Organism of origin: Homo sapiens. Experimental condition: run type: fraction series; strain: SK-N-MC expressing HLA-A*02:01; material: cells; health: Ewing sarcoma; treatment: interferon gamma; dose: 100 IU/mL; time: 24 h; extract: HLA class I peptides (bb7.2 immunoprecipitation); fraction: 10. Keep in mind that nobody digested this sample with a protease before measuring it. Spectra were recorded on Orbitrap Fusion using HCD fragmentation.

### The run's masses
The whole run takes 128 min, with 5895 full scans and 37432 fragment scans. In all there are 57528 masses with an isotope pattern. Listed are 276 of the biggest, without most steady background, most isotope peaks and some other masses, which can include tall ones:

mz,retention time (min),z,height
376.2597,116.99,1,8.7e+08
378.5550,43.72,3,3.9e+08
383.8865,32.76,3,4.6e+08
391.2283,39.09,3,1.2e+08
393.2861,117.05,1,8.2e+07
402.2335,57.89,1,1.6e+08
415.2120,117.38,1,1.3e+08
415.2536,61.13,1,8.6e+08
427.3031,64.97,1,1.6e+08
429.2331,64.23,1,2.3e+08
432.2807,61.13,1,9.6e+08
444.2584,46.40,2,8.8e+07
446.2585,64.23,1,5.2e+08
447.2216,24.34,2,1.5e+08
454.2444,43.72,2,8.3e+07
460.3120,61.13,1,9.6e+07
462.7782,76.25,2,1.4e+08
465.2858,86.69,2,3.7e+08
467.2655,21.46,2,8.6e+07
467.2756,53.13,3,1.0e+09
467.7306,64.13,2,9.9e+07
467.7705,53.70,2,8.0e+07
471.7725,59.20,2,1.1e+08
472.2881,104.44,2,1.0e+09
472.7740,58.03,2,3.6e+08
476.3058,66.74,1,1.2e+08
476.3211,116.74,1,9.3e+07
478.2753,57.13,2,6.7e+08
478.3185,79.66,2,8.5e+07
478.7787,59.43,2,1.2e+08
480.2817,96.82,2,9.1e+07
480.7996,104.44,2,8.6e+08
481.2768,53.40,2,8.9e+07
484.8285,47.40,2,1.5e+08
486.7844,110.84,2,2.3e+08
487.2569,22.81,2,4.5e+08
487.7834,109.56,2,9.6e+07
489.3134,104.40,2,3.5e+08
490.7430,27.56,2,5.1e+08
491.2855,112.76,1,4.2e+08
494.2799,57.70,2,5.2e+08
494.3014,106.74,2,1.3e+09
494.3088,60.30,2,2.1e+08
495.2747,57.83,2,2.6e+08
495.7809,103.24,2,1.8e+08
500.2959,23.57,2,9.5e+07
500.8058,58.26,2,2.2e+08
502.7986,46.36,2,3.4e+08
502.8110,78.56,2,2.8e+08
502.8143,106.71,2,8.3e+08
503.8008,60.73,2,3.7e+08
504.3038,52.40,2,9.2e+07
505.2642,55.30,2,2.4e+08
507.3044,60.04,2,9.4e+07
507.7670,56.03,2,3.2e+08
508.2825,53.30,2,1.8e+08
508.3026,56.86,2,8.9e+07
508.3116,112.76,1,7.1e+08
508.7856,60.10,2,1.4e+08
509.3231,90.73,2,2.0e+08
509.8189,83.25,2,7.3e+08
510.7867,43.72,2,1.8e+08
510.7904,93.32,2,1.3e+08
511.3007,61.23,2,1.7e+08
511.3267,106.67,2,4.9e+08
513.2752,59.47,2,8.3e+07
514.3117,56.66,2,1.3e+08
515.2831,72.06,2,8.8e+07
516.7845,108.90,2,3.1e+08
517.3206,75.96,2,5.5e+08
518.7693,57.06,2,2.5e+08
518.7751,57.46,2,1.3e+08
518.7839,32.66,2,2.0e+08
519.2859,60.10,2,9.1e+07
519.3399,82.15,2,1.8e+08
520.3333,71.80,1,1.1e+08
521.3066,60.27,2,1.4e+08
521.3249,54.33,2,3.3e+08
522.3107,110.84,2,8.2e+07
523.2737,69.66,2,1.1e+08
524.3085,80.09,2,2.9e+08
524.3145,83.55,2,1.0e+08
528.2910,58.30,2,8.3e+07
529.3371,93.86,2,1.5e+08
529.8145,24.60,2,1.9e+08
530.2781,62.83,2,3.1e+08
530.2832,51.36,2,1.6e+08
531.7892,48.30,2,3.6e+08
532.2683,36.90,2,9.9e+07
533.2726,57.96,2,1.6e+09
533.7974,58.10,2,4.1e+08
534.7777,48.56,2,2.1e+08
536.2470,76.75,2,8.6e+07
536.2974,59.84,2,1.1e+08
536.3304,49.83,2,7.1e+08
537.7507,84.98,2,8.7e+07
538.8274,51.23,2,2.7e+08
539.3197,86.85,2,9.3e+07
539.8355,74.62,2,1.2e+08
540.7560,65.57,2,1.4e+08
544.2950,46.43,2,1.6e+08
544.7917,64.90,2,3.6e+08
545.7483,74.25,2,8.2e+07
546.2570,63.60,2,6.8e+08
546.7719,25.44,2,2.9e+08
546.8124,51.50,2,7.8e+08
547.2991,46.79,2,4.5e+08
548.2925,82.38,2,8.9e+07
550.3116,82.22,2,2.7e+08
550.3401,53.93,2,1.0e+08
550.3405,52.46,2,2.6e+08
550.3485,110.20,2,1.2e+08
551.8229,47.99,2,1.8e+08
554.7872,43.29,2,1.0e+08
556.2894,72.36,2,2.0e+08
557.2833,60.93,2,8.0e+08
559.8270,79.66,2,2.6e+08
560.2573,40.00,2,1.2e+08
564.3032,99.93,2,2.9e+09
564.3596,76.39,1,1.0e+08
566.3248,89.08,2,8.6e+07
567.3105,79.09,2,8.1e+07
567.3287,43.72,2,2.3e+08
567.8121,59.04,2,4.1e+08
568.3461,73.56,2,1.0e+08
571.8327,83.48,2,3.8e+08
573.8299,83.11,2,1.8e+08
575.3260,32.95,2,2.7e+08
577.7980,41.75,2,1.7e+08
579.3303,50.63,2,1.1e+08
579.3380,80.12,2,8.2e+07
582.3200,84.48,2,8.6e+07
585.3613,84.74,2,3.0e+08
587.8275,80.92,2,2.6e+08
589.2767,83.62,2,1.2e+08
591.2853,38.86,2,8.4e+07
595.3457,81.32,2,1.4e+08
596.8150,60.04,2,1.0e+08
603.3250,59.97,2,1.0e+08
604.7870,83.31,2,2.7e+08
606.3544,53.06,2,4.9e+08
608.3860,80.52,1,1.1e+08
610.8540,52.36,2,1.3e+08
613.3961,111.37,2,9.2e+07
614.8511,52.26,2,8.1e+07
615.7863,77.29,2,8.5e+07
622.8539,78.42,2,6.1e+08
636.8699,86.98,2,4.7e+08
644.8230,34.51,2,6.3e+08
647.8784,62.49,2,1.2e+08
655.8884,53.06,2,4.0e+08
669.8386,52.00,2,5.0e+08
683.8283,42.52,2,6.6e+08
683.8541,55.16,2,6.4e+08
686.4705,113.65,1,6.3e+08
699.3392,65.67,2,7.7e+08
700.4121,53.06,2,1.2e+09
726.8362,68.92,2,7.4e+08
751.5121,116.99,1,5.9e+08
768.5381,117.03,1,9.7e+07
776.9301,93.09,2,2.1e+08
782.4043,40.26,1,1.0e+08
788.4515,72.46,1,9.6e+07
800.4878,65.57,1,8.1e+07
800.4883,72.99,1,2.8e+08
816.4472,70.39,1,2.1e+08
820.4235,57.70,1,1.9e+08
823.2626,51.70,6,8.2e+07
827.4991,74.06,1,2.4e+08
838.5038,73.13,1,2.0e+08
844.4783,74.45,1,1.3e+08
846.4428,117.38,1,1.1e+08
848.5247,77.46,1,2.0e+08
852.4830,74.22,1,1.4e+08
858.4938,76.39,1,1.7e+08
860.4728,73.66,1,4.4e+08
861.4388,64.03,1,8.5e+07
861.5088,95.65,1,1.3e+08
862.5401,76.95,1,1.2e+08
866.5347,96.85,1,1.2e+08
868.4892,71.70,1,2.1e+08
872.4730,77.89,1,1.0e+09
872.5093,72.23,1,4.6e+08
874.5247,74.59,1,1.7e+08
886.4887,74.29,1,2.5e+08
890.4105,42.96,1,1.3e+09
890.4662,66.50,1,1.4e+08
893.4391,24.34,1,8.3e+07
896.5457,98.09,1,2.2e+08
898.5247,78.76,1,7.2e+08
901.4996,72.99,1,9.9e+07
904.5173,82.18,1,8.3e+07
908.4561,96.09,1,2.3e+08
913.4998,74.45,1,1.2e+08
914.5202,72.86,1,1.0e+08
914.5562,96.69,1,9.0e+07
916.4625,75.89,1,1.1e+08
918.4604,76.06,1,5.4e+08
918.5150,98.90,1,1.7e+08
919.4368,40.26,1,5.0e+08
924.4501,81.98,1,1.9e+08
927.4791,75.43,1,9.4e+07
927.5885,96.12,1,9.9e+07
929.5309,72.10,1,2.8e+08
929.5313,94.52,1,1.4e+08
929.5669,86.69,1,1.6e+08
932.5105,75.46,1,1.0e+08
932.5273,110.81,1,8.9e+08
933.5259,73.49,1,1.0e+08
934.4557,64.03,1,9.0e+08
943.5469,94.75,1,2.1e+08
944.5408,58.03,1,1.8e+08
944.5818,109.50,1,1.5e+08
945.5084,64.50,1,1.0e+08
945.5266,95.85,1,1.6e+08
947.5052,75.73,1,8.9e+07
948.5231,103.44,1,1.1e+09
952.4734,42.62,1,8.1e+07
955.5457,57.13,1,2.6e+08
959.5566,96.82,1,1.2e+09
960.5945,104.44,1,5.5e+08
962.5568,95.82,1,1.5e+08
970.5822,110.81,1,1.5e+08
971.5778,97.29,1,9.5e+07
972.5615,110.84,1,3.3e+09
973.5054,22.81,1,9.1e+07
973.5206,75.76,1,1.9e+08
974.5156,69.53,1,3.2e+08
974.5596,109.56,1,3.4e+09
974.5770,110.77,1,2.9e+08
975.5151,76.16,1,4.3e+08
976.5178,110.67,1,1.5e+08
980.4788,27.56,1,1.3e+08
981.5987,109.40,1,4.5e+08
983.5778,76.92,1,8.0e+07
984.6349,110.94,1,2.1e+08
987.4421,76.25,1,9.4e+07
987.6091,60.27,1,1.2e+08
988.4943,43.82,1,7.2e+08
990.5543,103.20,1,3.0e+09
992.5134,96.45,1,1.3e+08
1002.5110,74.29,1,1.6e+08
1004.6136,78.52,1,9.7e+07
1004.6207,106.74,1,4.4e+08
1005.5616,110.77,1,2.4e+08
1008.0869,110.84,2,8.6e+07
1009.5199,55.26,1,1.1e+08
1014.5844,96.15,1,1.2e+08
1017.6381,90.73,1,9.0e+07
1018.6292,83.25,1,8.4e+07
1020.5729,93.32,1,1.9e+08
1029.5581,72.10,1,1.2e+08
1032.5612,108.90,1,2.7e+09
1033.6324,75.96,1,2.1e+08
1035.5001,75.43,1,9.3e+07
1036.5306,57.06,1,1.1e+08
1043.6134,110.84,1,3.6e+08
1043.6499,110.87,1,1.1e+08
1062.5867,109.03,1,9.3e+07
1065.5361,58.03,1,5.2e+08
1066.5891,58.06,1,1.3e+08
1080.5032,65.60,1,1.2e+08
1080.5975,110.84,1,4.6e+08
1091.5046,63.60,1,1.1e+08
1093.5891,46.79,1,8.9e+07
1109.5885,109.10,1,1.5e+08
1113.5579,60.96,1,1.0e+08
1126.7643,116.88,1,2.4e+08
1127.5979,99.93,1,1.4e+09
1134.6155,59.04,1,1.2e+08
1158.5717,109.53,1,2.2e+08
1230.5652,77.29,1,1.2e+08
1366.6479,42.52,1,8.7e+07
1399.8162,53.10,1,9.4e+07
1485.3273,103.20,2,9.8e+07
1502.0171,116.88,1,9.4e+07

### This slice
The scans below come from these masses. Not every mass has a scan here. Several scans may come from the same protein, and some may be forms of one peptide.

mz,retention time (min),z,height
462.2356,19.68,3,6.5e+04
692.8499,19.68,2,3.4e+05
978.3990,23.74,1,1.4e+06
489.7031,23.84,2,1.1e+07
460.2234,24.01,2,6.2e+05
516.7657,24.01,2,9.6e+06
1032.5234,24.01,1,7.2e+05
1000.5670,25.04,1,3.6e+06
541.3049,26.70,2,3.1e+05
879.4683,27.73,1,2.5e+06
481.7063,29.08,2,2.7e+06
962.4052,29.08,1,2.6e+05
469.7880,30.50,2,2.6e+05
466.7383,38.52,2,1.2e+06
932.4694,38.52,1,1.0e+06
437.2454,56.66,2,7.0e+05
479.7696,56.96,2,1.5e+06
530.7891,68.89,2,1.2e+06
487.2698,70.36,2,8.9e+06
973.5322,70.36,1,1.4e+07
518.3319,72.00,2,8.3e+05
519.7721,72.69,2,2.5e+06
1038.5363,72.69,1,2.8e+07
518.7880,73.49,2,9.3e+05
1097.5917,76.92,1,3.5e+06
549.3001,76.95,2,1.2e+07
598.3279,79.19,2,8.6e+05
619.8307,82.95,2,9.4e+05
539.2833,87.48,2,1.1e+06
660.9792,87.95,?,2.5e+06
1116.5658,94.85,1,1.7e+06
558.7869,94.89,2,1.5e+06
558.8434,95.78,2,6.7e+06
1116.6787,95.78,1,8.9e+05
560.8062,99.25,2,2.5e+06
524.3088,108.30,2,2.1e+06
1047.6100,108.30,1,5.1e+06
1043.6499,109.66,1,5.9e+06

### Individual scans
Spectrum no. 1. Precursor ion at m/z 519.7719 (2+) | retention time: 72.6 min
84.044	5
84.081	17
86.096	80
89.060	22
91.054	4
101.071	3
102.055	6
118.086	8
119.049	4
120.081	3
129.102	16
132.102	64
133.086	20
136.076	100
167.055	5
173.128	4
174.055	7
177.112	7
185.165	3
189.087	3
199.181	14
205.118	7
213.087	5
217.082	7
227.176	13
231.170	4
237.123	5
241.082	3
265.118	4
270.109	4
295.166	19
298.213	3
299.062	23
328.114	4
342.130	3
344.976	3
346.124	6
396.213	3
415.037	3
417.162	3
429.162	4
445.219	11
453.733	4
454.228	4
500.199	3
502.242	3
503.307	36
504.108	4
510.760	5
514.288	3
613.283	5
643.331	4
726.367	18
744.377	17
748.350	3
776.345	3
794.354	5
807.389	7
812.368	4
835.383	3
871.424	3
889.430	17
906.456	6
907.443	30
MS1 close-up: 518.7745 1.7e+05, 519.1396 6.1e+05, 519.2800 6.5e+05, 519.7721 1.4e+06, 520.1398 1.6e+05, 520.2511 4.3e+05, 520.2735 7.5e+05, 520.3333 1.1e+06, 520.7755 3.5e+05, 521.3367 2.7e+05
Top candidate: ILASEETYL
Assignment confidence: 99%
From: Breakpoint cluster region protein (BCR, P11274)
Annotated peaks: 136.076: immonium Y, 86.096: immonium L/I, 132.102: y(1), 907.443: b(8), 295.166: y(2), 726.367: b(7)-H2O, 744.377: b(7), 889.430: b(8)-H2O, 199.181: a(2), 227.176: b(2), 217.082: SE internal, 102.055: immonium E, 346.124: SEE internal, 794.354: y(7)-H2O, 84.044: immonium E-H2O, 237.123: TY-CO internal, 812.368: y(7), 643.331: b(6), 265.118: TY internal, 328.114: SEE-H2O internal, 514.288: b(5), 417.162: ASEE internal, 396.213: y(3), 298.213: b(3), 189.087: SE-CO internal

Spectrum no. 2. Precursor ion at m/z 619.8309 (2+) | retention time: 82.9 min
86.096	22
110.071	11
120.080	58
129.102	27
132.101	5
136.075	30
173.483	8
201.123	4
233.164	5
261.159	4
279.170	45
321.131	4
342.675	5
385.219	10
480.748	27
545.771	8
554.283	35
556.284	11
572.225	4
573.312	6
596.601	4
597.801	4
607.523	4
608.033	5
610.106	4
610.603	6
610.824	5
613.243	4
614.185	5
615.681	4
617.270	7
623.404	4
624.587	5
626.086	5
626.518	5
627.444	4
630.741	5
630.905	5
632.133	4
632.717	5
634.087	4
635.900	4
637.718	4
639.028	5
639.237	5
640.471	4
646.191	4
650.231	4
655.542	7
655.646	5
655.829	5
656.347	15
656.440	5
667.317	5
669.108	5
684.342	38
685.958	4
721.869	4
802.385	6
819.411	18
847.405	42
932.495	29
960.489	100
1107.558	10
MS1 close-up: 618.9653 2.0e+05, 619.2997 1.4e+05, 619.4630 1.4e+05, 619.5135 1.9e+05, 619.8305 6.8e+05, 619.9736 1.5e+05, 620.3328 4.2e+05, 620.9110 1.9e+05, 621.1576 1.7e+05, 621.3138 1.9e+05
Top candidate: RLDGNQYLFL
Assignment confidence: 99%
From: NAD-dependent protein deacetylase sirtuin-1 (SIRT1, Q96EB6)
Annotated peaks: 960.489: b(8), 120.080: immonium F, 279.170: y(2), 847.405: b(7), 684.342: b(6), 554.283: b(9)++, 136.075: immonium Y, 932.495: a(8), 480.748: b(8)++, 86.096: immonium L/I, 819.411: a(7), 656.347: a(6), 556.284: b(5), 385.219: b(3), 1107.558: b(9), 545.771: b(9)-NH3++, 342.675: b(6)++, 610.824: precursor-H2O++, 132.101: y(1), 667.317: b(6)-NH3, 261.159: y(2)-H2O

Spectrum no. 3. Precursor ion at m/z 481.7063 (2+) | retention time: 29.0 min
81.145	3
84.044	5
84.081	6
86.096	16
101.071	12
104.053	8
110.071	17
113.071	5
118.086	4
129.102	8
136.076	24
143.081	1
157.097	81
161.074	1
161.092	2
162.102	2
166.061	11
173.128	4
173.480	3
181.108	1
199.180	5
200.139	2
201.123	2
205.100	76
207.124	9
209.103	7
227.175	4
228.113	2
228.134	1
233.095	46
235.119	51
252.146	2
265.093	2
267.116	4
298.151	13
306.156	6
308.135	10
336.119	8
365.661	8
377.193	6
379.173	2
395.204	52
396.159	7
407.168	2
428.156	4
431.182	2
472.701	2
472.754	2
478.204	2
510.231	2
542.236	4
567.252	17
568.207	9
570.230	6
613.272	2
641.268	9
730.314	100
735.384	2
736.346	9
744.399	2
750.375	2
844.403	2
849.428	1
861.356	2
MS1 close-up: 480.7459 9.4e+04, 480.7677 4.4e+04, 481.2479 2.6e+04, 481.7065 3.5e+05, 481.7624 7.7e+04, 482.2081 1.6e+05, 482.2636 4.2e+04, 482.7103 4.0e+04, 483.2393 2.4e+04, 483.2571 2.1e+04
Top candidate: TMYGDPHAA
Assignment confidence: 99%
From: Homeobox protein Meis1 (MEIS1, O00470)
Annotated peaks: 730.314: y(7), 205.100: a(2), 395.204: y(4), 235.119: PH internal, 233.095: b(2), 136.076: immonium Y, 567.252: y(6), 110.071: immonium H, 298.151: y(3), 207.124: PH-CO internal, 568.207: b(5), 336.119: YGD internal, 365.661: y(7)++, 104.053: immonium M, 209.103: HA internal, 396.159: b(3), 306.156: PHA internal, 377.193: y(4)-H2O, 407.168: GDPH internal, 861.356: y(8), 161.092: y(2), 472.701: precursor-H2O++, 431.182: y(8)++, 510.231: y(5), 181.108: HA-CO internal, 143.081: y(2)-H2O

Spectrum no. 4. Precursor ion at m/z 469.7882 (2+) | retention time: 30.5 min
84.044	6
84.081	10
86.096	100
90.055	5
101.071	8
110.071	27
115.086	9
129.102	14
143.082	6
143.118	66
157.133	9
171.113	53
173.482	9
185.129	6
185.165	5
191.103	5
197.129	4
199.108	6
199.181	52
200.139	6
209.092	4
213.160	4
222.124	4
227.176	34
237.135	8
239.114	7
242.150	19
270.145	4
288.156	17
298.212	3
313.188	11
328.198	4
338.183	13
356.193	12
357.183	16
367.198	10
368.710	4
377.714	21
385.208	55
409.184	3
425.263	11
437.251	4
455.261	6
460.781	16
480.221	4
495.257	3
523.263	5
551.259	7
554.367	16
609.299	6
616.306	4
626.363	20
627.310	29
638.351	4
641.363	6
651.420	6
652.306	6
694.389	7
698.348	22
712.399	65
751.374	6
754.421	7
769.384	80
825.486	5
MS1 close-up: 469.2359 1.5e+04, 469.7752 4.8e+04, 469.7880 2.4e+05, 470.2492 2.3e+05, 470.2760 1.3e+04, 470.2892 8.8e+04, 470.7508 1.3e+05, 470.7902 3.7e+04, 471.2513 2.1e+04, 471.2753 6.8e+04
Top candidate: LLAKQPPTA
Assignment confidence: 99%
From: Cytoplasmic dynein 1 light intermediate chain 1 (DYNC1LI1, Q9Y6G9)
Annotated peaks: 86.096: immonium L/I, 712.399: y(7), 385.208: y(4), 171.113: PT-CO internal, 199.181: a(2), 227.176: b(2), 288.156: y(3), 554.367: b(5), 460.781: precursor-H2O++, 425.263: b(8)++, 367.198: y(4)-H2O, 84.081: immonium K-NH3, 157.133: LA-CO internal, 101.071: immonium Q, 694.389: y(7)-H2O, 651.420: b(6), 641.363: y(6), 200.139: AK internal, 185.129: LA internal, 84.044: immonium Q-NH3, 199.108: PT internal, 825.486: y(8), 191.103: y(2), 90.055: y(1), 270.145: y(3)-H2O, 328.198: AKQ internal, 495.257: y(5)-H2O, 298.212: b(3)

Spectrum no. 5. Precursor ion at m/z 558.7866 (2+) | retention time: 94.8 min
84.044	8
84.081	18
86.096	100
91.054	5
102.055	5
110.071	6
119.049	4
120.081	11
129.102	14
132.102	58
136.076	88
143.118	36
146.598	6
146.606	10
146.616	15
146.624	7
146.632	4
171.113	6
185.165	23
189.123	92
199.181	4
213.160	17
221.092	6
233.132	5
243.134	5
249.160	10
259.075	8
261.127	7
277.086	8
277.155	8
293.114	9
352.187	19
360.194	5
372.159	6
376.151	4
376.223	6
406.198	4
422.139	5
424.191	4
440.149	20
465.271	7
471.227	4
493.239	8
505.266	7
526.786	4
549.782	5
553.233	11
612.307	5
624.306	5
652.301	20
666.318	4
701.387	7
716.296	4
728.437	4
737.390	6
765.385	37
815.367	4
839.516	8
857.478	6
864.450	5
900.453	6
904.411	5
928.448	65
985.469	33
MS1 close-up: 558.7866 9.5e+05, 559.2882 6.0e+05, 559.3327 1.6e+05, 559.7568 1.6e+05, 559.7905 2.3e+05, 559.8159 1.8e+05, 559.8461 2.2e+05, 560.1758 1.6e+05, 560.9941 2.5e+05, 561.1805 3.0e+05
Top candidate: VLYEM[Oxidation]LYGL
Assignment confidence: 99%
From: Serine/threonine-protein kinase Sgk1 (SGK1, O00141) (or a close relative)
Annotated peaks: 86.096: immonium L/I, 189.123: y(2), 136.076: immonium Y, 928.448: b(7), 132.102: y(1), 765.385: b(6), 985.469: b(8), 185.165: a(2), 652.301: b(5), 440.149: YEM[Oxidation] internal, 352.187: y(3), 213.160: b(2), 553.233: LYEM[Oxidation] internal, 249.160: LY-CO internal, 293.114: YE internal, 259.075: EM[Oxidation]-H2O internal, 277.155: LY internal, 277.086: EM[Oxidation] internal, 84.044: immonium E-H2O, 465.271: y(4), 505.266: b(4), 701.387: b(6)-CH4SO, 261.127: M[Oxidation]L internal, 737.390: a(6), 376.223: b(3), 900.453: a(7), 221.092: YG internal, 171.113: y(2)-H2O, 549.782: precursor-H2O++, 904.411: y(7), 624.306: a(5), 233.132: M[Oxidation]L-CO internal, 612.307: y(5), 864.450: b(7)-CH4SO, 422.139: YEM[Oxidation]-H2O internal, 102.055: immonium E, 424.191: M[Oxidation]LY internal, 526.786: precursor-CH4SO++, 406.198: LYE internal

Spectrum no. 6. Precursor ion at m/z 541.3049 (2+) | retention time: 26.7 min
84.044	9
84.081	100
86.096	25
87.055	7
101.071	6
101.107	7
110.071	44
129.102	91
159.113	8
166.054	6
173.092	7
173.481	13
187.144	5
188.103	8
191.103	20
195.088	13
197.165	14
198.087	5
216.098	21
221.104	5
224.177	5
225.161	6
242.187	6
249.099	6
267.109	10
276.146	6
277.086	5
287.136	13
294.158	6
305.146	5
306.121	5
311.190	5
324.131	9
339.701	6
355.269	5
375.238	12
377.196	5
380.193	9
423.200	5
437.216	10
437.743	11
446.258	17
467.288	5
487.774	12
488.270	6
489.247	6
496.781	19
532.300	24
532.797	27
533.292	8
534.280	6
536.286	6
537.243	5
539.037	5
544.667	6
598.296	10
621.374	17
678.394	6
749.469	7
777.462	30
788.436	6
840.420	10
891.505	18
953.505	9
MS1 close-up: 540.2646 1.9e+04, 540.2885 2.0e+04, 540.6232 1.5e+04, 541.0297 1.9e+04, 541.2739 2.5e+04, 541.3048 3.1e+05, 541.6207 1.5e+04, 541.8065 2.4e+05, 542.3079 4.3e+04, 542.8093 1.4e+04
Top candidate: KLIEHGVNTA
Assignment confidence: 99%
From: Cytokine receptor-like factor 3 (CRLF3, Q8IUI8)
Annotated peaks: 84.081: immonium K-NH3, 110.071: immonium H, 777.462: b(7), 532.797: precursor-NH3++, 86.096: immonium L/I, 532.300: precursor-H2O++, 216.098: NT internal, 191.103: y(2), 496.781: b(9)++, 891.505: b(8), 446.258: b(8)++, 621.374: b(5), 287.136: y(3)-H2O, 195.088: HG internal, 487.774: b(9)-H2O++, 437.743: b(8)-NH3++, 267.109: EH internal, 598.296: y(6), 437.216: IEHG internal, 840.420: y(8), 380.193: IEH internal, 84.044: immonium E-H2O, 953.505: y(9), 324.131: EHG internal, 188.103: NT-CO internal, 87.055: immonium N, 101.107: a(1), 173.092: y(2)-H2O, 749.469: a(7), 339.701: b(6)++, 678.394: b(6), 488.270: b(9)-NH3++, 249.099: EH-H2O internal, 294.158: HGV internal, 242.187: b(2), 225.161: b(2)-NH3, 198.087: NT-H2O internal, 355.269: b(3), 305.146: y(3), 467.288: b(4)-NH3, 423.200: EHGV internal, 224.177: b(2)-H2O, 311.190: b(5)++, 306.121: EHG-H2O internal

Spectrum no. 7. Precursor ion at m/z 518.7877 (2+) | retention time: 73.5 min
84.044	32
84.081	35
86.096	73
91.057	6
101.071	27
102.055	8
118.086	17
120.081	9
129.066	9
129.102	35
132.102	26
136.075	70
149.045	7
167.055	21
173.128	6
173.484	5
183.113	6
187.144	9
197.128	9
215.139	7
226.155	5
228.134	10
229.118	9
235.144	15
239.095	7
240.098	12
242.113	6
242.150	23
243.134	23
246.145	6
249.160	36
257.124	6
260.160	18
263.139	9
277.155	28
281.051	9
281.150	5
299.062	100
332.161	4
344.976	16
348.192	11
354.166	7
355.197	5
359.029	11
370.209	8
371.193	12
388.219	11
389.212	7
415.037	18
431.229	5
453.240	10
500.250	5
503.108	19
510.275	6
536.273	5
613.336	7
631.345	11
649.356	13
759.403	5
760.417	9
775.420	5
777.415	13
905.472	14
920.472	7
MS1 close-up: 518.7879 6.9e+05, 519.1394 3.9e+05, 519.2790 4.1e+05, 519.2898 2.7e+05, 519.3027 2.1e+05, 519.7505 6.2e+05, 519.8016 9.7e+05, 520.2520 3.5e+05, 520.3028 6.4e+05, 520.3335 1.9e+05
Top candidate: YLASTIQQL
Assignment confidence: 99%
From: Ubiquitin carboxyl-terminal hydrolase 34 (USP34, Q70CQ2)
Annotated peaks: 86.096: immonium L/I, 136.075: immonium Y, 249.160: a(2), 84.044: immonium Q-NH3, 277.155: b(2), 101.071: immonium Q, 132.102: y(1), 243.134: y(2)-NH3, 242.150: y(2)-H2O, 260.160: y(2), 905.472: b(8), 649.356: b(6), 777.415: b(7), 371.193: y(3)-NH3, 388.219: y(3), 348.192: b(3), 631.345: b(6)-H2O, 760.417: y(7), 370.209: y(3)-H2O, 510.275: precursor-NH3++, 536.273: b(5), 759.403: b(7)-H2O

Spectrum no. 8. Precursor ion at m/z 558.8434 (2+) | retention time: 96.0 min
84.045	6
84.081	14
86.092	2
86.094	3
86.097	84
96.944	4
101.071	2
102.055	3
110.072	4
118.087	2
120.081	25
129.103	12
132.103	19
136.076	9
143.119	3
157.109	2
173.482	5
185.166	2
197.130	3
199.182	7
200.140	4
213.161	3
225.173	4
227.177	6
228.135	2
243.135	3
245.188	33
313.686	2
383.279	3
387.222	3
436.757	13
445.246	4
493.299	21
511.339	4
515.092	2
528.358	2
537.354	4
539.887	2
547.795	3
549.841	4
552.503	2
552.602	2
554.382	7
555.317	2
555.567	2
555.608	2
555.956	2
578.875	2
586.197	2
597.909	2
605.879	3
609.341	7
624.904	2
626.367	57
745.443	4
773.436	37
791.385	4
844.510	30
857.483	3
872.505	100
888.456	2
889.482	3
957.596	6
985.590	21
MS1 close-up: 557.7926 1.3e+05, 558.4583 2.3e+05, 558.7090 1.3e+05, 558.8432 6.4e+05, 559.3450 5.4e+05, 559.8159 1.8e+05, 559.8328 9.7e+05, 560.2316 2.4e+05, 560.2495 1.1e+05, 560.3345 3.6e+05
Top candidate: RLIQDFVLL
Assignment confidence: 99%
From: SH3 domain-binding protein 4 (SH3BP4, Q9P0V3)
Annotated peaks: 872.505: b(7), 86.097: immonium L/I, 626.367: b(5), 773.436: b(6), 245.188: y(2), 844.510: a(7), 120.081: immonium F, 985.590: b(8), 493.299: b(8)++, 132.103: y(1), 436.757: b(7)++, 609.341: b(5)-NH3, 227.177: y(2)-H2O, 84.045: immonium Q-NH3, 957.596: a(8), 549.841: precursor-H2O++, 745.443: a(6), 511.339: b(4), 383.279: b(3), 387.222: b(6)++, 213.161: VL internal, 185.166: VL-CO internal, 313.686: b(5)++, 101.071: immonium Q

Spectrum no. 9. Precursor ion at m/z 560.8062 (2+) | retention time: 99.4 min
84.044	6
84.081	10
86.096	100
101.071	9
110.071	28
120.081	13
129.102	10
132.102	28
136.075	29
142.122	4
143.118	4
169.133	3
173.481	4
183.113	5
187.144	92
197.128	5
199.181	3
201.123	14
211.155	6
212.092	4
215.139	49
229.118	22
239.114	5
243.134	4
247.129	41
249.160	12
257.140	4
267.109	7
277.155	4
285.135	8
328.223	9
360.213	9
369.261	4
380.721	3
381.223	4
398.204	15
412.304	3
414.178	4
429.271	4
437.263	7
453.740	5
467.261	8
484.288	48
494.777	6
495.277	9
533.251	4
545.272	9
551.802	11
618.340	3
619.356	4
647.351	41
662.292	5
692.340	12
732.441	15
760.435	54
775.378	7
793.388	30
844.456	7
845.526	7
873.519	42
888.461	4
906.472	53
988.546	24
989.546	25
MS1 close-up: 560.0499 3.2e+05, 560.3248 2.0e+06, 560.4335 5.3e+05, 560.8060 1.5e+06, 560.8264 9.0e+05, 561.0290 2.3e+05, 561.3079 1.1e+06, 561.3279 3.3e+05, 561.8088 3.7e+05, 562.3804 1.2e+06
Top candidate: TLLTFFHEL
Assignment confidence: 99%
From: Fanconi anemia group I protein (FANCI, Q9NVI1)
Annotated peaks: 86.096: immonium L/I, 187.144: a(2), 906.472: y(7), 215.139: b(2), 793.388: y(6), 132.102: y(1), 110.071: immonium H, 398.204: y(3), 120.081: immonium F, 692.340: y(5), 551.802: precursor-H2O++, 328.223: b(3), 545.272: y(4), 285.135: FH internal, 267.109: HE internal, 775.378: y(6)-H2O, 84.044: immonium E-H2O, 453.740: y(7)++, 239.114: HE-CO internal, 197.128: b(2)-H2O, 243.134: y(2)-H2O, 429.271: b(4), 533.251: TFFH internal, 257.140: FH-CO internal, 414.178: FHE internal, 888.461: y(7)-H2O

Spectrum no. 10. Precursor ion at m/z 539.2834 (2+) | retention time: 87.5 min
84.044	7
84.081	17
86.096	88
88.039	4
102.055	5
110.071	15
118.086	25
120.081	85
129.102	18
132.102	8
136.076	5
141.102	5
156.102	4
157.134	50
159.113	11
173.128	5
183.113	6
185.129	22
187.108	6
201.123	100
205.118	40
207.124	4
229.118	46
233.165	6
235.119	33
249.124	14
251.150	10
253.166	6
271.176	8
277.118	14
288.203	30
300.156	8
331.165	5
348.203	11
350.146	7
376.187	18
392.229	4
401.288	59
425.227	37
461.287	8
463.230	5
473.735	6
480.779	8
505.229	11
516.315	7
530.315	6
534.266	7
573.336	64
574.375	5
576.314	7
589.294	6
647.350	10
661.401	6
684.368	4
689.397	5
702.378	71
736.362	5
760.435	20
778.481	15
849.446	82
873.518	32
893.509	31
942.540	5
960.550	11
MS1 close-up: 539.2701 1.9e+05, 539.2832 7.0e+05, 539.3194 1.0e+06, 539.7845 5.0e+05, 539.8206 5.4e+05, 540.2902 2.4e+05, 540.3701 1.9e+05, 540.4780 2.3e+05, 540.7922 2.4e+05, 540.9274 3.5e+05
Top candidate: DLFEGDIRL
Assignment confidence: 99%
From: Meprin A subunit beta (MEP1B, Q16820)
Annotated peaks: 201.123: a(2), 86.096: immonium L/I, 120.081: immonium F, 849.446: y(7), 702.378: y(6), 573.336: y(5), 401.288: y(3), 229.118: b(2), 425.227: y(7)++, 288.203: y(2), 376.187: b(3), 277.118: FE internal, 249.124: FE-CO internal, 505.229: b(4), 271.176: y(2)-NH3, 132.102: y(1), 516.315: y(4), 84.044: immonium E-H2O, 473.735: b(8)++, 102.055: immonium E, 88.039: a(1), 684.368: y(6)-H2O
Likely interfering peptide: AIDPHLLLSV, 2+, precursor 539.32. Ions: 118.086: y(1), 185.129: b(2), 205.118: y(2), 300.156: b(3), 534.266: b(5), 647.350: b(6), 760.435: b(7), 778.481: y(7), 873.518: b(8), 893.509: y(8), 960.550: b(9)

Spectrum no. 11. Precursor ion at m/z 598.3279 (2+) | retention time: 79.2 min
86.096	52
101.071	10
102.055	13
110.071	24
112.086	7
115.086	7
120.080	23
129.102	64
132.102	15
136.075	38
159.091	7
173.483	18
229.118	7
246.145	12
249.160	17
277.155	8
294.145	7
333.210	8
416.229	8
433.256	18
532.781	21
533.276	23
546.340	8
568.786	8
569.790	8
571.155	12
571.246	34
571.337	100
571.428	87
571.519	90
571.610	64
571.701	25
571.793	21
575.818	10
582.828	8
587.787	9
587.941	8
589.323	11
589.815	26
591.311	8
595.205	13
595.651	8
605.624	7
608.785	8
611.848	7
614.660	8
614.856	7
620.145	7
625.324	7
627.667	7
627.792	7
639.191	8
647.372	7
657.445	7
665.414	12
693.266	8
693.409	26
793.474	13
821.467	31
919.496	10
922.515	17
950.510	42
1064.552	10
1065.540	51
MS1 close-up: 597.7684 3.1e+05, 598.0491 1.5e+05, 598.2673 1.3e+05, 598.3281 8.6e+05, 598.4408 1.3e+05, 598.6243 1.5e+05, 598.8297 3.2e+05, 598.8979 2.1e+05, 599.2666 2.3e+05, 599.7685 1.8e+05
Top candidate: YLRLFQENL
Assignment confidence: 99%
From: Pleckstrin homology domain-containing family M member 2 (PLEKHM2, Q8IWE5)
Annotated peaks: 86.096: immonium L/I, 950.510: b(7), 136.075: immonium Y, 821.467: b(6), 589.815: precursor-NH3++, 693.409: b(5), 120.080: immonium F, 532.781: b(8)++, 433.256: b(3), 249.160: a(2), 922.515: a(7), 132.102: y(1), 793.474: a(6), 102.055: immonium E, 665.414: a(5), 246.145: y(2), 589.323: precursor-H2O++, 101.071: immonium Q, 1064.552: b(8), 919.496: y(7), 416.229: b(3)-NH3, 546.340: b(4), 277.155: b(2), 112.086: immonium R-NH3, 229.118: y(2)-NH3

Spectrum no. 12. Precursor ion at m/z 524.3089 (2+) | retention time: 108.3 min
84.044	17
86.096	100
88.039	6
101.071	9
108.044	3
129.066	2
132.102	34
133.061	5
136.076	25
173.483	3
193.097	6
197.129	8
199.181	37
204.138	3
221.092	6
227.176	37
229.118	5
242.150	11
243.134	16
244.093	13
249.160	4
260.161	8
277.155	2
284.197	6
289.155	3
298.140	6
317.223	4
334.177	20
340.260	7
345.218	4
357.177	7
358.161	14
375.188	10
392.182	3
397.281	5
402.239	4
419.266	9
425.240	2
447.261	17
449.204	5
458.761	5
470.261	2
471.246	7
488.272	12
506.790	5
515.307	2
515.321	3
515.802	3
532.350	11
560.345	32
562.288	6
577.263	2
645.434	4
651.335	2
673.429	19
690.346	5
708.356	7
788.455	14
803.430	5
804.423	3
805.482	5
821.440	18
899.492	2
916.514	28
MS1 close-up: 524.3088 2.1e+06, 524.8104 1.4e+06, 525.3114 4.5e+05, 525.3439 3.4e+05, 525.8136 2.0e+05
Top candidate: ILLGYLDQL
Assignment confidence: 99%
From: DnaJ homolog subfamily C member 16 (DNAJC16, Q9Y2G8)
Annotated peaks: 86.096: immonium L/I, 199.181: a(2), 227.176: b(2), 132.102: y(1), 560.345: b(5), 916.514: b(8), 136.076: immonium Y, 334.177: LGY internal, 673.429: b(6), 821.440: y(7), 447.261: LLGY internal, 84.044: immonium Q-NH3, 243.134: y(2)-NH3, 788.455: b(7), 358.161: y(3)-NH3, 244.093: DQ internal, 488.272: y(4), 242.150: y(2)-H2O, 532.350: a(5), 375.188: y(3), 101.071: immonium Q, 260.161: y(2), 471.246: y(4)-NH3, 708.356: y(6), 357.177: y(3)-H2O, 340.260: b(3), 221.092: GY internal, 193.097: GY-CO internal, 284.197: LLG internal, 88.039: immonium D, 397.281: b(4), 229.118: LD internal, 449.204: GYLD internal, 803.430: y(7)-H2O, 690.346: y(6)-H2O, 645.434: a(6), 249.160: YL-CO internal, 392.182: YLD internal, 515.307: precursor-H2O++, 651.335: y(5), 470.261: y(4)-H2O, 277.155: YL internal, 899.492: b(8)-NH3

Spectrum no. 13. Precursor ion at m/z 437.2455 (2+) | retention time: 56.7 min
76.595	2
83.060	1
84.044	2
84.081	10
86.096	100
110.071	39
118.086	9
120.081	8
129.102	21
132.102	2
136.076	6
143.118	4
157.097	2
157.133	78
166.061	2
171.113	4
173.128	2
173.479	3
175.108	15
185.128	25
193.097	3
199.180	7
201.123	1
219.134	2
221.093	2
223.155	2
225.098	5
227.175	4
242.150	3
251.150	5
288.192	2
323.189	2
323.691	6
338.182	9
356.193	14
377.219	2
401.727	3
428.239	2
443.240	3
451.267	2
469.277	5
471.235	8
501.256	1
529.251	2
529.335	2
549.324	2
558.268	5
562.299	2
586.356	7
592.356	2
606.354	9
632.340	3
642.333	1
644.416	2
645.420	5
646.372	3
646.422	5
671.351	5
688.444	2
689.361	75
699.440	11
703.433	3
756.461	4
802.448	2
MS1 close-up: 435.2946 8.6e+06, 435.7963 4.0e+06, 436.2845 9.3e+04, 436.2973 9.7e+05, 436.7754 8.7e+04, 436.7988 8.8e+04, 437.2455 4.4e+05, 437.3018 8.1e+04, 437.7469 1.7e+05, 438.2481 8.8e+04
Top candidate: ALGYLHSL
Assignment confidence: 45%
Other candidates: ALGYLHSI - 30%; AIGYLHSL - 10%; AIGYIHSL - 10%
Mass alone cannot separate the I and L versions.
From: Serine/threonine-protein kinase Sgk1 (SGK1, O00141) (or a close relative)
Annotated peaks (best match): 86.096: immonium L/I, 157.133: a(2), 689.361: y(6), 110.071: immonium H, 185.128: b(2), 356.193: y(3), 338.182: y(3)-H2O, 471.235: GYLH internal, 136.076: immonium Y, 225.098: HS internal, 251.150: LH internal, 469.277: y(4), 671.351: y(6)-H2O, 143.118: LG-CO internal, 171.113: LG internal, 401.727: y(7)++, 193.097: GY-CO internal, 242.150: b(3), 632.340: y(5), 428.239: precursor-H2O++, 223.155: LH-CO internal, 451.267: y(4)-H2O, 132.102: y(1), 221.093: GY internal, 219.134: y(2), 802.448: y(7), 201.123: y(2)-H2O

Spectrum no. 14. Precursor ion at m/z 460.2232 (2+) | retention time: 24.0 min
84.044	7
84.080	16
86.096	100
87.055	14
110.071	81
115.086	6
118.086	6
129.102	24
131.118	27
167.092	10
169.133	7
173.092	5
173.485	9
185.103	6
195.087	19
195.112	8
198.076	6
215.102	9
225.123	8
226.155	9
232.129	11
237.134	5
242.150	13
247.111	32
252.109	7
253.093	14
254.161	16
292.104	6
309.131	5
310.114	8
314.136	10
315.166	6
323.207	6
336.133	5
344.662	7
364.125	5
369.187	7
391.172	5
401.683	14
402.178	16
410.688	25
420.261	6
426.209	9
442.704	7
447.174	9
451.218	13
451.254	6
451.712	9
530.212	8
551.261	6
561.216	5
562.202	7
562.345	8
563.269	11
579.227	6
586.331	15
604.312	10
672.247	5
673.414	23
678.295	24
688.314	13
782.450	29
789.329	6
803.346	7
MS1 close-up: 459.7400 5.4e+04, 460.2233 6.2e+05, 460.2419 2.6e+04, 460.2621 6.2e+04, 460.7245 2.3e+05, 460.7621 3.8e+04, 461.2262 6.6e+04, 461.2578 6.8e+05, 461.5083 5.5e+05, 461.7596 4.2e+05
Top candidate: LQDHGHNV
Assignment confidence: 99%
From: UDP-glucuronosyltransferase 3A2 (UGT3A2, Q3SY77)
Annotated peaks: 86.096: immonium L/I, 110.071: immonium H, 678.295: y(6), 195.087: HG internal, 87.055: immonium N, 253.093: DH internal, 401.683: b(7)++, 242.150: b(2), 451.218: precursor-H2O++, 688.314: b(6), 232.129: y(2), 563.269: y(5), 167.092: HG-CO internal, 215.102: y(2)-NH3, 447.174: DHGH internal, 426.209: y(4), 451.712: precursor-NH3++, 310.114: DHG internal, 225.123: b(2)-NH3, 344.662: b(6)++, 369.187: y(3), 252.109: HN internal, 84.044: immonium Q-NH3, 118.086: y(1), 789.329: y(7)-NH3, 551.261: b(5), 309.131: GHN internal

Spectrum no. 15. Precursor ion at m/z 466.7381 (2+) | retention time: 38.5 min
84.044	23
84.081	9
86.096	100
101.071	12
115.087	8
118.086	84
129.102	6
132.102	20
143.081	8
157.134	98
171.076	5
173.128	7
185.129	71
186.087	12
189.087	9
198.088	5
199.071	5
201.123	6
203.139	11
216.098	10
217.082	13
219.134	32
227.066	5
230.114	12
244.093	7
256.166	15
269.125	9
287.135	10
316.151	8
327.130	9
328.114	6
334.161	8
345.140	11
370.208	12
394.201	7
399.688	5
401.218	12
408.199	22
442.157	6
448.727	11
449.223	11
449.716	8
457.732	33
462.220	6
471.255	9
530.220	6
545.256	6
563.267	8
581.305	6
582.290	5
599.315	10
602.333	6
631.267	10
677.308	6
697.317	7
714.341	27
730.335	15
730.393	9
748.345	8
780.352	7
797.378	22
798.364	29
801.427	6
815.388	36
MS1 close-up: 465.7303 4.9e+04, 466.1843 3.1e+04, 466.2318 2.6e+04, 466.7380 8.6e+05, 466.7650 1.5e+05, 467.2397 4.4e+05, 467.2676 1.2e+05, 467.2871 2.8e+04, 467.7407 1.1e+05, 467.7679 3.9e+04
Top candidate: ALANTQDTV
Assignment confidence: 99%
From: DnaJ homolog subfamily C member 16 (DNAJC16, Q9Y2G8)
Annotated peaks: 86.096: immonium L/I, 157.134: a(2), 118.086: y(1), 185.129: b(2), 815.388: b(8), 457.732: precursor-H2O++, 219.134: y(2), 798.364: b(8)-NH3, 714.341: b(7), 84.044: immonium Q-NH3, 797.378: b(8)-H2O, 256.166: b(3), 730.335: y(7)-H2O, 217.082: DT internal, 101.071: immonium Q, 370.208: b(4), 230.114: TQ internal, 186.087: AN internal, 345.140: TQD internal, 287.135: ANT internal, 216.098: NT internal, 599.315: b(6), 327.130: TQD-H2O internal, 471.255: b(5), 269.125: ANT-H2O internal, 189.087: DT-CO internal, 748.345: y(7), 334.161: y(3), 316.151: y(3)-H2O, 563.267: y(5), 244.093: QD internal, 697.317: b(7)-NH3, 677.308: y(6), 201.123: y(2)-H2O, 581.305: b(6)-H2O, 462.220: y(4), 545.256: y(5)-H2O, 199.071: DT-H2O internal, 198.088: NT-H2O internal, 582.290: b(6)-NH3

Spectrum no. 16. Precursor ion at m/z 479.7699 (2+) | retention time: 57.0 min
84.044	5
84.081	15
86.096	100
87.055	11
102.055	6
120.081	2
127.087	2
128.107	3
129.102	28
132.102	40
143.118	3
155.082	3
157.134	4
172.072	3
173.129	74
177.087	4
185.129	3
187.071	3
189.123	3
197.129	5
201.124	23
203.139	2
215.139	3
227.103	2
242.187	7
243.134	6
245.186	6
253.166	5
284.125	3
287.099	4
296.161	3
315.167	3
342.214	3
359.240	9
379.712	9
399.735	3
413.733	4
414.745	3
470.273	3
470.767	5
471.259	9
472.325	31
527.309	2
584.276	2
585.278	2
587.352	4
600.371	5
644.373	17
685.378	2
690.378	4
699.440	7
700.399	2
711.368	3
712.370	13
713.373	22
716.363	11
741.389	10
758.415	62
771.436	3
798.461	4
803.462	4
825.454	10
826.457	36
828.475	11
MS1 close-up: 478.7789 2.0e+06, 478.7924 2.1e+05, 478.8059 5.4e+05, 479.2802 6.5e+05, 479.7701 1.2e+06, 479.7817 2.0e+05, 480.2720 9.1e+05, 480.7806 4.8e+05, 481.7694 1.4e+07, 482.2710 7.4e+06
Top candidate: SLNGDLRAL
Assignment confidence: 99%
From: Ubiquitin carboxyl-terminal hydrolase 34 (USP34, Q70CQ2)
Annotated peaks: 86.096: immonium L/I, 173.129: a(2), 758.415: y(7), 132.102: y(1), 472.325: y(4), 201.124: b(2), 644.373: y(6), 87.055: immonium N, 741.389: y(7)-NH3, 379.712: y(7)++, 471.259: precursor-NH3++, 359.240: y(3), 470.767: precursor-H2O++, 587.352: y(5), 287.099: NGD internal, 172.072: NG internal, 315.167: b(3), 185.129: y(2)-H2O, 342.214: y(3)-NH3, 203.139: y(2)

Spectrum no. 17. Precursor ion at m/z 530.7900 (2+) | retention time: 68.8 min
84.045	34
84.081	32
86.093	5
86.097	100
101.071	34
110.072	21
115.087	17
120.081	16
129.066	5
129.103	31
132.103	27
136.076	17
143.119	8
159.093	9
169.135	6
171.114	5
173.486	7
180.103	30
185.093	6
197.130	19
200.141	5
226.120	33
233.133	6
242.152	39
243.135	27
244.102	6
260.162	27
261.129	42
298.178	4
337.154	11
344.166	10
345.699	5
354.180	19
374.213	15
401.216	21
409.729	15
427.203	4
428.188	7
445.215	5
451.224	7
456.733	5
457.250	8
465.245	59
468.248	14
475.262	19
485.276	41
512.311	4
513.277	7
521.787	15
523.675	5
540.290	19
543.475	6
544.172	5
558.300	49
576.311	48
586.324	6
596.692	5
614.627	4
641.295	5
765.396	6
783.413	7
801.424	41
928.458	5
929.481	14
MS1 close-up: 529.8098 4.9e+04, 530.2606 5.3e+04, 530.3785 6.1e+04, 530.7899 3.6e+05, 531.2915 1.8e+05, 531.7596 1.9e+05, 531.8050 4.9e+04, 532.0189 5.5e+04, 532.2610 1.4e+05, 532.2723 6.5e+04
Top candidate: IM[Oxidation]LTTPQQI
Assignment confidence: 99%
From: Transcription initiation factor TFIID subunit 4 (TAF4, O00268)
Annotated peaks: 86.097: immonium L/I, 558.300: b(5)-H2O, 576.311: b(5), 261.129: b(2), 485.276: y(4), 801.424: b(7), 242.152: y(2)-H2O, 84.045: immonium Q-NH3, 101.071: immonium Q, 226.120: PQ internal, 132.103: y(1), 243.135: y(2)-NH3, 260.162: y(2), 354.180: PQQ internal, 197.130: b(2)-CH4SO, 475.262: b(4), 521.787: precursor-H2O++, 374.213: b(3), 929.481: b(8), 468.248: y(4)-NH3, 457.250: b(4)-H2O, 783.413: b(7)-H2O, 233.133: a(2), 586.324: y(5), 512.311: b(5)-CH4SO

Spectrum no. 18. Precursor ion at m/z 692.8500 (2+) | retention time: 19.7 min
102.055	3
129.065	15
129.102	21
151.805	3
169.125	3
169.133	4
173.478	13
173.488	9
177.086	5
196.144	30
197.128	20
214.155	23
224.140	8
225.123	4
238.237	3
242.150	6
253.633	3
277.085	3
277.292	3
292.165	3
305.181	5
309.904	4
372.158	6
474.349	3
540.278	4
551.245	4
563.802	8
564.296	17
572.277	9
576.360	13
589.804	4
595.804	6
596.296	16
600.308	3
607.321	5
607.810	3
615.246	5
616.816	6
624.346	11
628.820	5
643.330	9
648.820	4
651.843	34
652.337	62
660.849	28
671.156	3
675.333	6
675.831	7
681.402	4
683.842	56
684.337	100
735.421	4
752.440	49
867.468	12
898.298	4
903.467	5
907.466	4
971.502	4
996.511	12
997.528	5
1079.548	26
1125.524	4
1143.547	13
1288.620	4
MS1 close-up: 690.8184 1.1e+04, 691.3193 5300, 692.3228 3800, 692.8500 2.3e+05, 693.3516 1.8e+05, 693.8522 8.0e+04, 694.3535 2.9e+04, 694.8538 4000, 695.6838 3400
Top candidate: QIM[Oxidation]EDKRYKSA
Assignment confidence: 99%
From: UDP-glucuronosyltransferase 3A2 (UGT3A2, Q3SY77)
Annotated peaks: 684.337: precursor-NH3++, 683.842: precursor-H2O++, 752.440: y(6), 660.849: precursor-CH4SO++, 1079.548: y(9)-CH4SO, 214.155: a(2), 596.296: b(9)-NH3++, 1143.547: y(9), 576.360: KRYK internal, 996.511: y(8), 867.468: y(7), 624.346: y(5), 572.277: y(9)++, 224.140: b(2)-H2O, 595.804: b(9)-H2O++, 242.150: b(2), 372.158: b(3)-NH3, 177.086: y(2), 628.820: y(10)++, 305.181: y(3), 607.321: y(5)-NH3, 615.246: b(5)-H2O, 735.421: y(6)-NH3, 540.278: y(9)-CH4SO++, 225.123: b(2)-NH3, 292.165: YK internal, 277.085: M[Oxidation]E internal, 102.055: immonium E

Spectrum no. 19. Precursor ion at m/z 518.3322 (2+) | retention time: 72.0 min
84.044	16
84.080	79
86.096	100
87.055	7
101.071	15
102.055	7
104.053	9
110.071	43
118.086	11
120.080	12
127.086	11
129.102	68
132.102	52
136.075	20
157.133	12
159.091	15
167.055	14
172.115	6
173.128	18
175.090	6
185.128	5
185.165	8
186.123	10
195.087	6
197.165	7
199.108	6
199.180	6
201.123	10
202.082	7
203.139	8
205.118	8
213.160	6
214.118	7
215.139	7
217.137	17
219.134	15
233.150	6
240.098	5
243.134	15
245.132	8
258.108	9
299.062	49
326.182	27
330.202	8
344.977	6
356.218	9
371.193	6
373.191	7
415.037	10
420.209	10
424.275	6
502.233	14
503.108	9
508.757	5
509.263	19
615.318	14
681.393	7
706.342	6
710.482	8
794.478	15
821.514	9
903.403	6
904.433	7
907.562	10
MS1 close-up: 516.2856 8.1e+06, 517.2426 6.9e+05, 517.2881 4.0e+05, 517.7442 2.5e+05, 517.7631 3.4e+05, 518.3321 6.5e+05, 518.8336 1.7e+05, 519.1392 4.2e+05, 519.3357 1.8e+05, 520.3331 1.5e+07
Top candidate: KLIELIGHI
Assignment confidence: 99%
From: Major facilitator superfamily domain-containing protein 6 (MFSD6, Q6ZSS7)
Annotated peaks: 86.096: immonium L/I, 84.080: immonium K-NH3, 132.102: y(1), 110.071: immonium H, 326.182: y(3), 84.044: immonium E-H2O, 794.478: y(7), 907.562: y(8), 356.218: LIE internal, 710.482: b(6), 102.055: immonium E, 681.393: y(6)
Likely interfering peptide: MLQEISNSL, 2+, precursor 517.76. Ions: 219.134: y(2), 245.132: b(2), 373.191: b(3), 420.209: y(4), 502.233: b(4), 615.318: b(5)

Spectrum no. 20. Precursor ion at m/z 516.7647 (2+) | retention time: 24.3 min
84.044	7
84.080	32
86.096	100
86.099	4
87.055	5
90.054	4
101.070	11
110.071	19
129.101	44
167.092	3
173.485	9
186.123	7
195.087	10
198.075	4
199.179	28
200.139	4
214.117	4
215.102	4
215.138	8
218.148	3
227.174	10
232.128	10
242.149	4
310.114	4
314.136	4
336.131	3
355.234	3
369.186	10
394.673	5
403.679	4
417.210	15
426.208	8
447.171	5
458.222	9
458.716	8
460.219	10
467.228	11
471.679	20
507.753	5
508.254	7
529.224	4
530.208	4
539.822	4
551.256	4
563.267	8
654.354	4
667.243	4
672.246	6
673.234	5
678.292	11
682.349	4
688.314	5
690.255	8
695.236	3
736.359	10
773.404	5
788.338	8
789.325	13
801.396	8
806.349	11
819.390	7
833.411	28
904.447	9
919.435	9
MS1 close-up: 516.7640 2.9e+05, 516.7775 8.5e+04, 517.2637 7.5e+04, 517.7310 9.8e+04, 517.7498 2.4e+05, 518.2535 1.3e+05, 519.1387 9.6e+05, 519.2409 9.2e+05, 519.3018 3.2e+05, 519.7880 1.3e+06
Compared with scan 14, the neutral mass is about 113.08 Da heavier. The peaks in common include that scan's y(2), y(3), y(4), y(5) and y(6). Shifted by that mass, divided by the ion's charge: scan 14's b(2) to 355.234 (b(3) here), b(6) to 801.396 (b(7) here), b(7)++ to 458.222 (b(8)++ here).
Top candidate: ILQDHGHNV
Assignment confidence: 99%
From: UDP-glucuronosyltransferase 3A2 (UGT3A2, Q3SY77)
Annotated peaks: 86.096: immonium L/I, 199.179: a(2), 110.071: immonium H, 789.325: y(7)-NH3, 678.292: y(6), 806.349: y(7), 101.070: immonium Q, 460.219: y(8)++, 369.186: y(3), 232.128: y(2), 227.174: b(2), 195.087: HG internal, 919.435: y(8), 458.222: b(8)++, 788.338: y(7)-H2O, 563.267: y(5), 801.396: b(7), 426.208: y(4), 84.044: immonium Q-NH3, 508.254: precursor-NH3++, 507.753: precursor-H2O++, 394.673: y(7)-H2O++, 87.055: immonium N, 447.171: DHGH internal, 773.404: a(7), 403.679: y(7)++, 215.102: y(2)-NH3, 310.114: DHG internal, 242.149: LQ internal, 214.117: y(2)-H2O, 355.234: b(3), 167.092: HG-CO internal

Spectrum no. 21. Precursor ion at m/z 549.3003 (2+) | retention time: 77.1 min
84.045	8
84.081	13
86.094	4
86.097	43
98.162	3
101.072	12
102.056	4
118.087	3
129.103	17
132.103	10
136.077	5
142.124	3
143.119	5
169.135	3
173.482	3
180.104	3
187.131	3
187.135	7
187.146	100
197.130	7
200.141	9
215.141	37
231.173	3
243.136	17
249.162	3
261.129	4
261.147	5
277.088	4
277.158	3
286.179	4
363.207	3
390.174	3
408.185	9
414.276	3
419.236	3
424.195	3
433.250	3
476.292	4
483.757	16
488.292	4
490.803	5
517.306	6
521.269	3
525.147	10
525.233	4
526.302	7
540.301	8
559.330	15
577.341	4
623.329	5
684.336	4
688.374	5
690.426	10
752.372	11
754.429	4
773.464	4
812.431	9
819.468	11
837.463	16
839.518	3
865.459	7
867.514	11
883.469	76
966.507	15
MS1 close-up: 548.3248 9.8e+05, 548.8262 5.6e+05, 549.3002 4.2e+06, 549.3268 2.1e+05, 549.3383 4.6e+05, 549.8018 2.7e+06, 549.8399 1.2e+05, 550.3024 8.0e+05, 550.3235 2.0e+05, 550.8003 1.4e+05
Top candidate: TLAKYLM[Oxidation]EL
Assignment confidence: 99%
From: G2/mitotic-specific cyclin-B1 (CCNB1, P14635) (or a close relative)
Annotated peaks: 187.146: a(2), 883.469: y(7), 86.097: immonium L/I, 215.141: b(2), 243.136: y(2)-H2O, 837.463: b(7), 483.757: b(8)++, 966.507: b(8), 559.330: b(5)-H2O, 84.081: immonium K-NH3, 819.468: y(7)-CH4SO, 690.426: b(6), 132.103: y(1), 408.185: y(3), 812.431: y(6), 200.141: AK internal, 540.301: precursor-H2O++, 84.045: immonium E-H2O, 197.130: b(2)-H2O, 865.459: y(7)-H2O, 517.306: precursor-CH4SO++, 261.147: y(2), 136.077: immonium Y, 286.179: b(3), 773.464: b(7)-CH4SO, 102.056: immonium E, 577.341: b(5), 261.129: LM[Oxidation] internal, 684.336: y(5), 476.292: LAKY internal, 277.088: M[Oxidation]E internal, 424.195: YLM[Oxidation] internal, 414.276: b(4), 390.174: y(3)-H2O, 363.207: AKY internal, 419.236: b(7)++, 249.162: YL-CO internal, 277.158: YL internal, 521.269: y(4)

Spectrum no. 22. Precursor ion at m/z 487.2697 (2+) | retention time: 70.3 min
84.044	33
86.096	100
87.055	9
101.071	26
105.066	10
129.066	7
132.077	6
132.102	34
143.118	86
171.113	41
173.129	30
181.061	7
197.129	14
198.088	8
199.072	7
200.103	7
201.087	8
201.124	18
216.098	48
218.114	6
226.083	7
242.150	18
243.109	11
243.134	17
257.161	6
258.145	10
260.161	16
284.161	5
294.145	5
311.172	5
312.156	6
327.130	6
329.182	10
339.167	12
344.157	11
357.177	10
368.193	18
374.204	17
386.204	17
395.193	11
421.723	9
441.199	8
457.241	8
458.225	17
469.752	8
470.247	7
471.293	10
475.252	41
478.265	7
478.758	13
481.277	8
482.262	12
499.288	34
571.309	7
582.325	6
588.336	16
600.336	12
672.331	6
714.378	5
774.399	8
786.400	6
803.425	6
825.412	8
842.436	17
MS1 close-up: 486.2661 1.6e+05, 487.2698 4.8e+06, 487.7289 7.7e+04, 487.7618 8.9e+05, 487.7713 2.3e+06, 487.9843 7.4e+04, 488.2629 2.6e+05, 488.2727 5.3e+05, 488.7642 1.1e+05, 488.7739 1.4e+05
Top candidate: GLSQITNQL
Assignment confidence: 99%
From: Ubiquitin carboxyl-terminal hydrolase 34 (USP34, Q70CQ2)
Annotated peaks: 86.096: immonium L/I, 143.118: a(2), 216.098: SQ internal, 475.252: y(4), 171.113: b(2), 499.288: b(5), 132.102: y(1), 84.044: immonium Q-NH3, 173.129: LS-CO internal, 101.071: immonium Q, 242.150: y(2)-H2O, 201.124: LS internal, 368.193: b(4)-H2O, 386.204: b(4), 458.225: y(4)-NH3, 243.134: y(2)-NH3, 374.204: y(3), 842.436: b(8), 588.336: y(5), 260.161: y(2), 478.758: precursor-NH3++, 600.336: b(6), 482.262: b(5)-NH3, 243.109: NQ internal, 344.157: TNQ internal, 357.177: y(3)-NH3, 329.182: LSQ internal, 258.145: b(3), 471.293: a(5), 87.055: immonium N, 198.088: SQ-H2O internal, 825.412: b(8)-NH3, 481.277: b(5)-H2O, 457.241: y(4)-H2O, 478.265: precursor-H2O++, 571.309: y(5)-NH3, 803.425: y(7), 786.400: y(7)-NH3, 582.325: b(6)-H2O, 714.378: b(7), 311.172: LSQ-H2O internal

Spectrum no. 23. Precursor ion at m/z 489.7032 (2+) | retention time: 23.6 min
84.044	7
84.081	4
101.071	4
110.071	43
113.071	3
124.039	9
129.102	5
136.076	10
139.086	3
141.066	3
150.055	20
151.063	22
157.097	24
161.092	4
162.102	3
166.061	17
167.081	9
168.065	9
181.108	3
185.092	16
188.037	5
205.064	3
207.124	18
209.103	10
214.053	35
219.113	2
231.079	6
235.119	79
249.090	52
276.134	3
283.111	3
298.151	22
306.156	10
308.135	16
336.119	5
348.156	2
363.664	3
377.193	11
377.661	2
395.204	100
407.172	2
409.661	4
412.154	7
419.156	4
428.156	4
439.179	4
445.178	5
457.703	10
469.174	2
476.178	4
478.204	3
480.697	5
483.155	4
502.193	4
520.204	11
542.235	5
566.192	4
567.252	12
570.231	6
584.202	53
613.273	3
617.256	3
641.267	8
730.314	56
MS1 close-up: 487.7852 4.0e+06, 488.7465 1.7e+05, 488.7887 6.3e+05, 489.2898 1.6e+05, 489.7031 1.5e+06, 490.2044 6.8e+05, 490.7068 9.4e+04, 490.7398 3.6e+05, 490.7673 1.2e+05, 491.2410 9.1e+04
Relative to scan 3, the neutral mass is about 15.99 Da heavier. The peaks in common include that scan's y(2), y(3), y(4), y(6) and y(7). Moved by the same mass, divided by the ion's charge: scan 3's b(2) to 249.090, b(3) to 412.154, b(5) to 584.202, y(8)++ to 439.179.
Top candidate: TM[Oxidation]YGDPHAA
Assignment confidence: 99%
From: Homeobox protein Meis1 (MEIS1, O00470)
Annotated peaks: 395.204: y(4), 235.119: PH internal, 730.314: y(7), 584.202: b(5), 249.090: b(2), 110.071: immonium H, 298.151: y(3), 207.124: PH-CO internal, 185.092: b(2)-CH4SO, 567.252: y(6), 377.193: y(4)-H2O, 520.204: b(5)-CH4SO, 209.103: HA internal, 457.703: precursor-CH4SO++, 306.156: PHA internal, 136.076: immonium Y, 412.154: b(3), 231.079: b(2)-H2O, 480.697: precursor-H2O++, 445.178: b(8)++, 336.119: YGD internal, 483.155: M[Oxidation]YGD internal, 409.661: b(7)++, 566.192: b(5)-H2O, 439.179: y(8)++, 161.092: y(2), 181.108: HA-CO internal, 617.256: b(6)-CH4SO, 348.156: b(3)-CH4SO, 469.174: b(4)

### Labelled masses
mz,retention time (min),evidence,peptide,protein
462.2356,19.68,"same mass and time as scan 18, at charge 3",QIM[Oxidation]EDKRYKSA,UGT3A2
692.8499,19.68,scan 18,QIM[Oxidation]EDKRYKSA,UGT3A2
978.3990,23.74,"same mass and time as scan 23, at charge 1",TM[Oxidation]YGDPHAA,MEIS1
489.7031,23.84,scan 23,TM[Oxidation]YGDPHAA,MEIS1
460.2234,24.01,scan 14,LQDHGHNV,UGT3A2
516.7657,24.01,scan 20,ILQDHGHNV,UGT3A2
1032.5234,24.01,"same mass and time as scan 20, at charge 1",ILQDHGHNV,UGT3A2
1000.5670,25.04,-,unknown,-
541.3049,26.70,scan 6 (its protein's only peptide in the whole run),KLIEHGVNTA,CRLF3 (rests on one peptide)
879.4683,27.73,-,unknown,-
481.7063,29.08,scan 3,TMYGDPHAA,MEIS1
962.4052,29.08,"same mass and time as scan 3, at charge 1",TMYGDPHAA,MEIS1
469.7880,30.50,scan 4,LLAKQPPTA,DYNC1LI1
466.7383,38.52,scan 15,ALANTQDTV,DNAJC16
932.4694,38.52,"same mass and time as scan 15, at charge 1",ALANTQDTV,DNAJC16
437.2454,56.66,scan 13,ALGYLHSL (I or L uncertain),SGK1 (or a close relative)
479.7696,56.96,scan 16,SLNGDLRAL,USP34
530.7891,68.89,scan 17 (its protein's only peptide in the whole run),IM[Oxidation]LTTPQQI,TAF4 (rests on one peptide)
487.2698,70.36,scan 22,GLSQITNQL,USP34
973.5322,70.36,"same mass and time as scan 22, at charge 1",GLSQITNQL,USP34
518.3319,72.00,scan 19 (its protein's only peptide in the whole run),KLIELIGHI,MFSD6 (rests on one peptide)
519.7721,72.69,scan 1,ILASEETYL,BCR
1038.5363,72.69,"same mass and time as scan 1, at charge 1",ILASEETYL,BCR
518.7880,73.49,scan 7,YLASTIQQL,USP34
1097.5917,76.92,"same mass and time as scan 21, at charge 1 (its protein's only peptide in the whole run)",TLAKYLM[Oxidation]EL,CCNB1 (or a close relative) (rests on one peptide)
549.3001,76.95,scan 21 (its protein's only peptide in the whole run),TLAKYLM[Oxidation]EL,CCNB1 (or a close relative) (rests on one peptide)
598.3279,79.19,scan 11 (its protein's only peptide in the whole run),YLRLFQENL,PLEKHM2 (rests on one peptide)
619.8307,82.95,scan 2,RLDGNQYLFL,SIRT1
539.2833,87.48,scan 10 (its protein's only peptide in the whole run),DLFEGDIRL,MEP1B (rests on one peptide)
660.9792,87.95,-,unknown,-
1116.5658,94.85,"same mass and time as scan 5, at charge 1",VLYEM[Oxidation]LYGL,SGK1 (or a close relative)
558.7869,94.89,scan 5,VLYEM[Oxidation]LYGL,SGK1 (or a close relative)
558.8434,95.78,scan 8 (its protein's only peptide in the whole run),RLIQDFVLL,SH3BP4 (rests on one peptide)
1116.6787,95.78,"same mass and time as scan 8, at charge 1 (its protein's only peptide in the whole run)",RLIQDFVLL,SH3BP4 (rests on one peptide)
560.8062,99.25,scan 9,TLLTFFHEL,FANCI
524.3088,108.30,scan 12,ILLGYLDQL,DNAJC16
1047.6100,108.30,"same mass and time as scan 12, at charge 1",ILLGYLDQL,DNAJC16
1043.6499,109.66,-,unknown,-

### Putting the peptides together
- Scans 5 and 13: 2 peptides of Serine/threonine-protein kinase Sgk1 (SGK1, O00141). These scans cover residues 209-216 and 286-294 of its 431 residues. Each could also come from a close relative.
- Scans 7, 16 and 22: 3 peptides of Ubiquitin carboxyl-terminal hydrolase 34 (USP34, Q70CQ2). These scans cover residues 333-341, 1904-1912 and 3288-3296 of its 3546 residues.
- Scans 12 and 15: 2 peptides of DnaJ homolog subfamily C member 16 (DNAJC16, Q9Y2G8). These scans cover residues 409-417 and 477-485 of its 782 residues.
- Scans 14, 18 and 20: 3 peptides of UDP-glucuronosyltransferase 3A2 (UGT3A2, Q3SY77). These scans cover residues 45-53 and 426-436 of its 523 residues.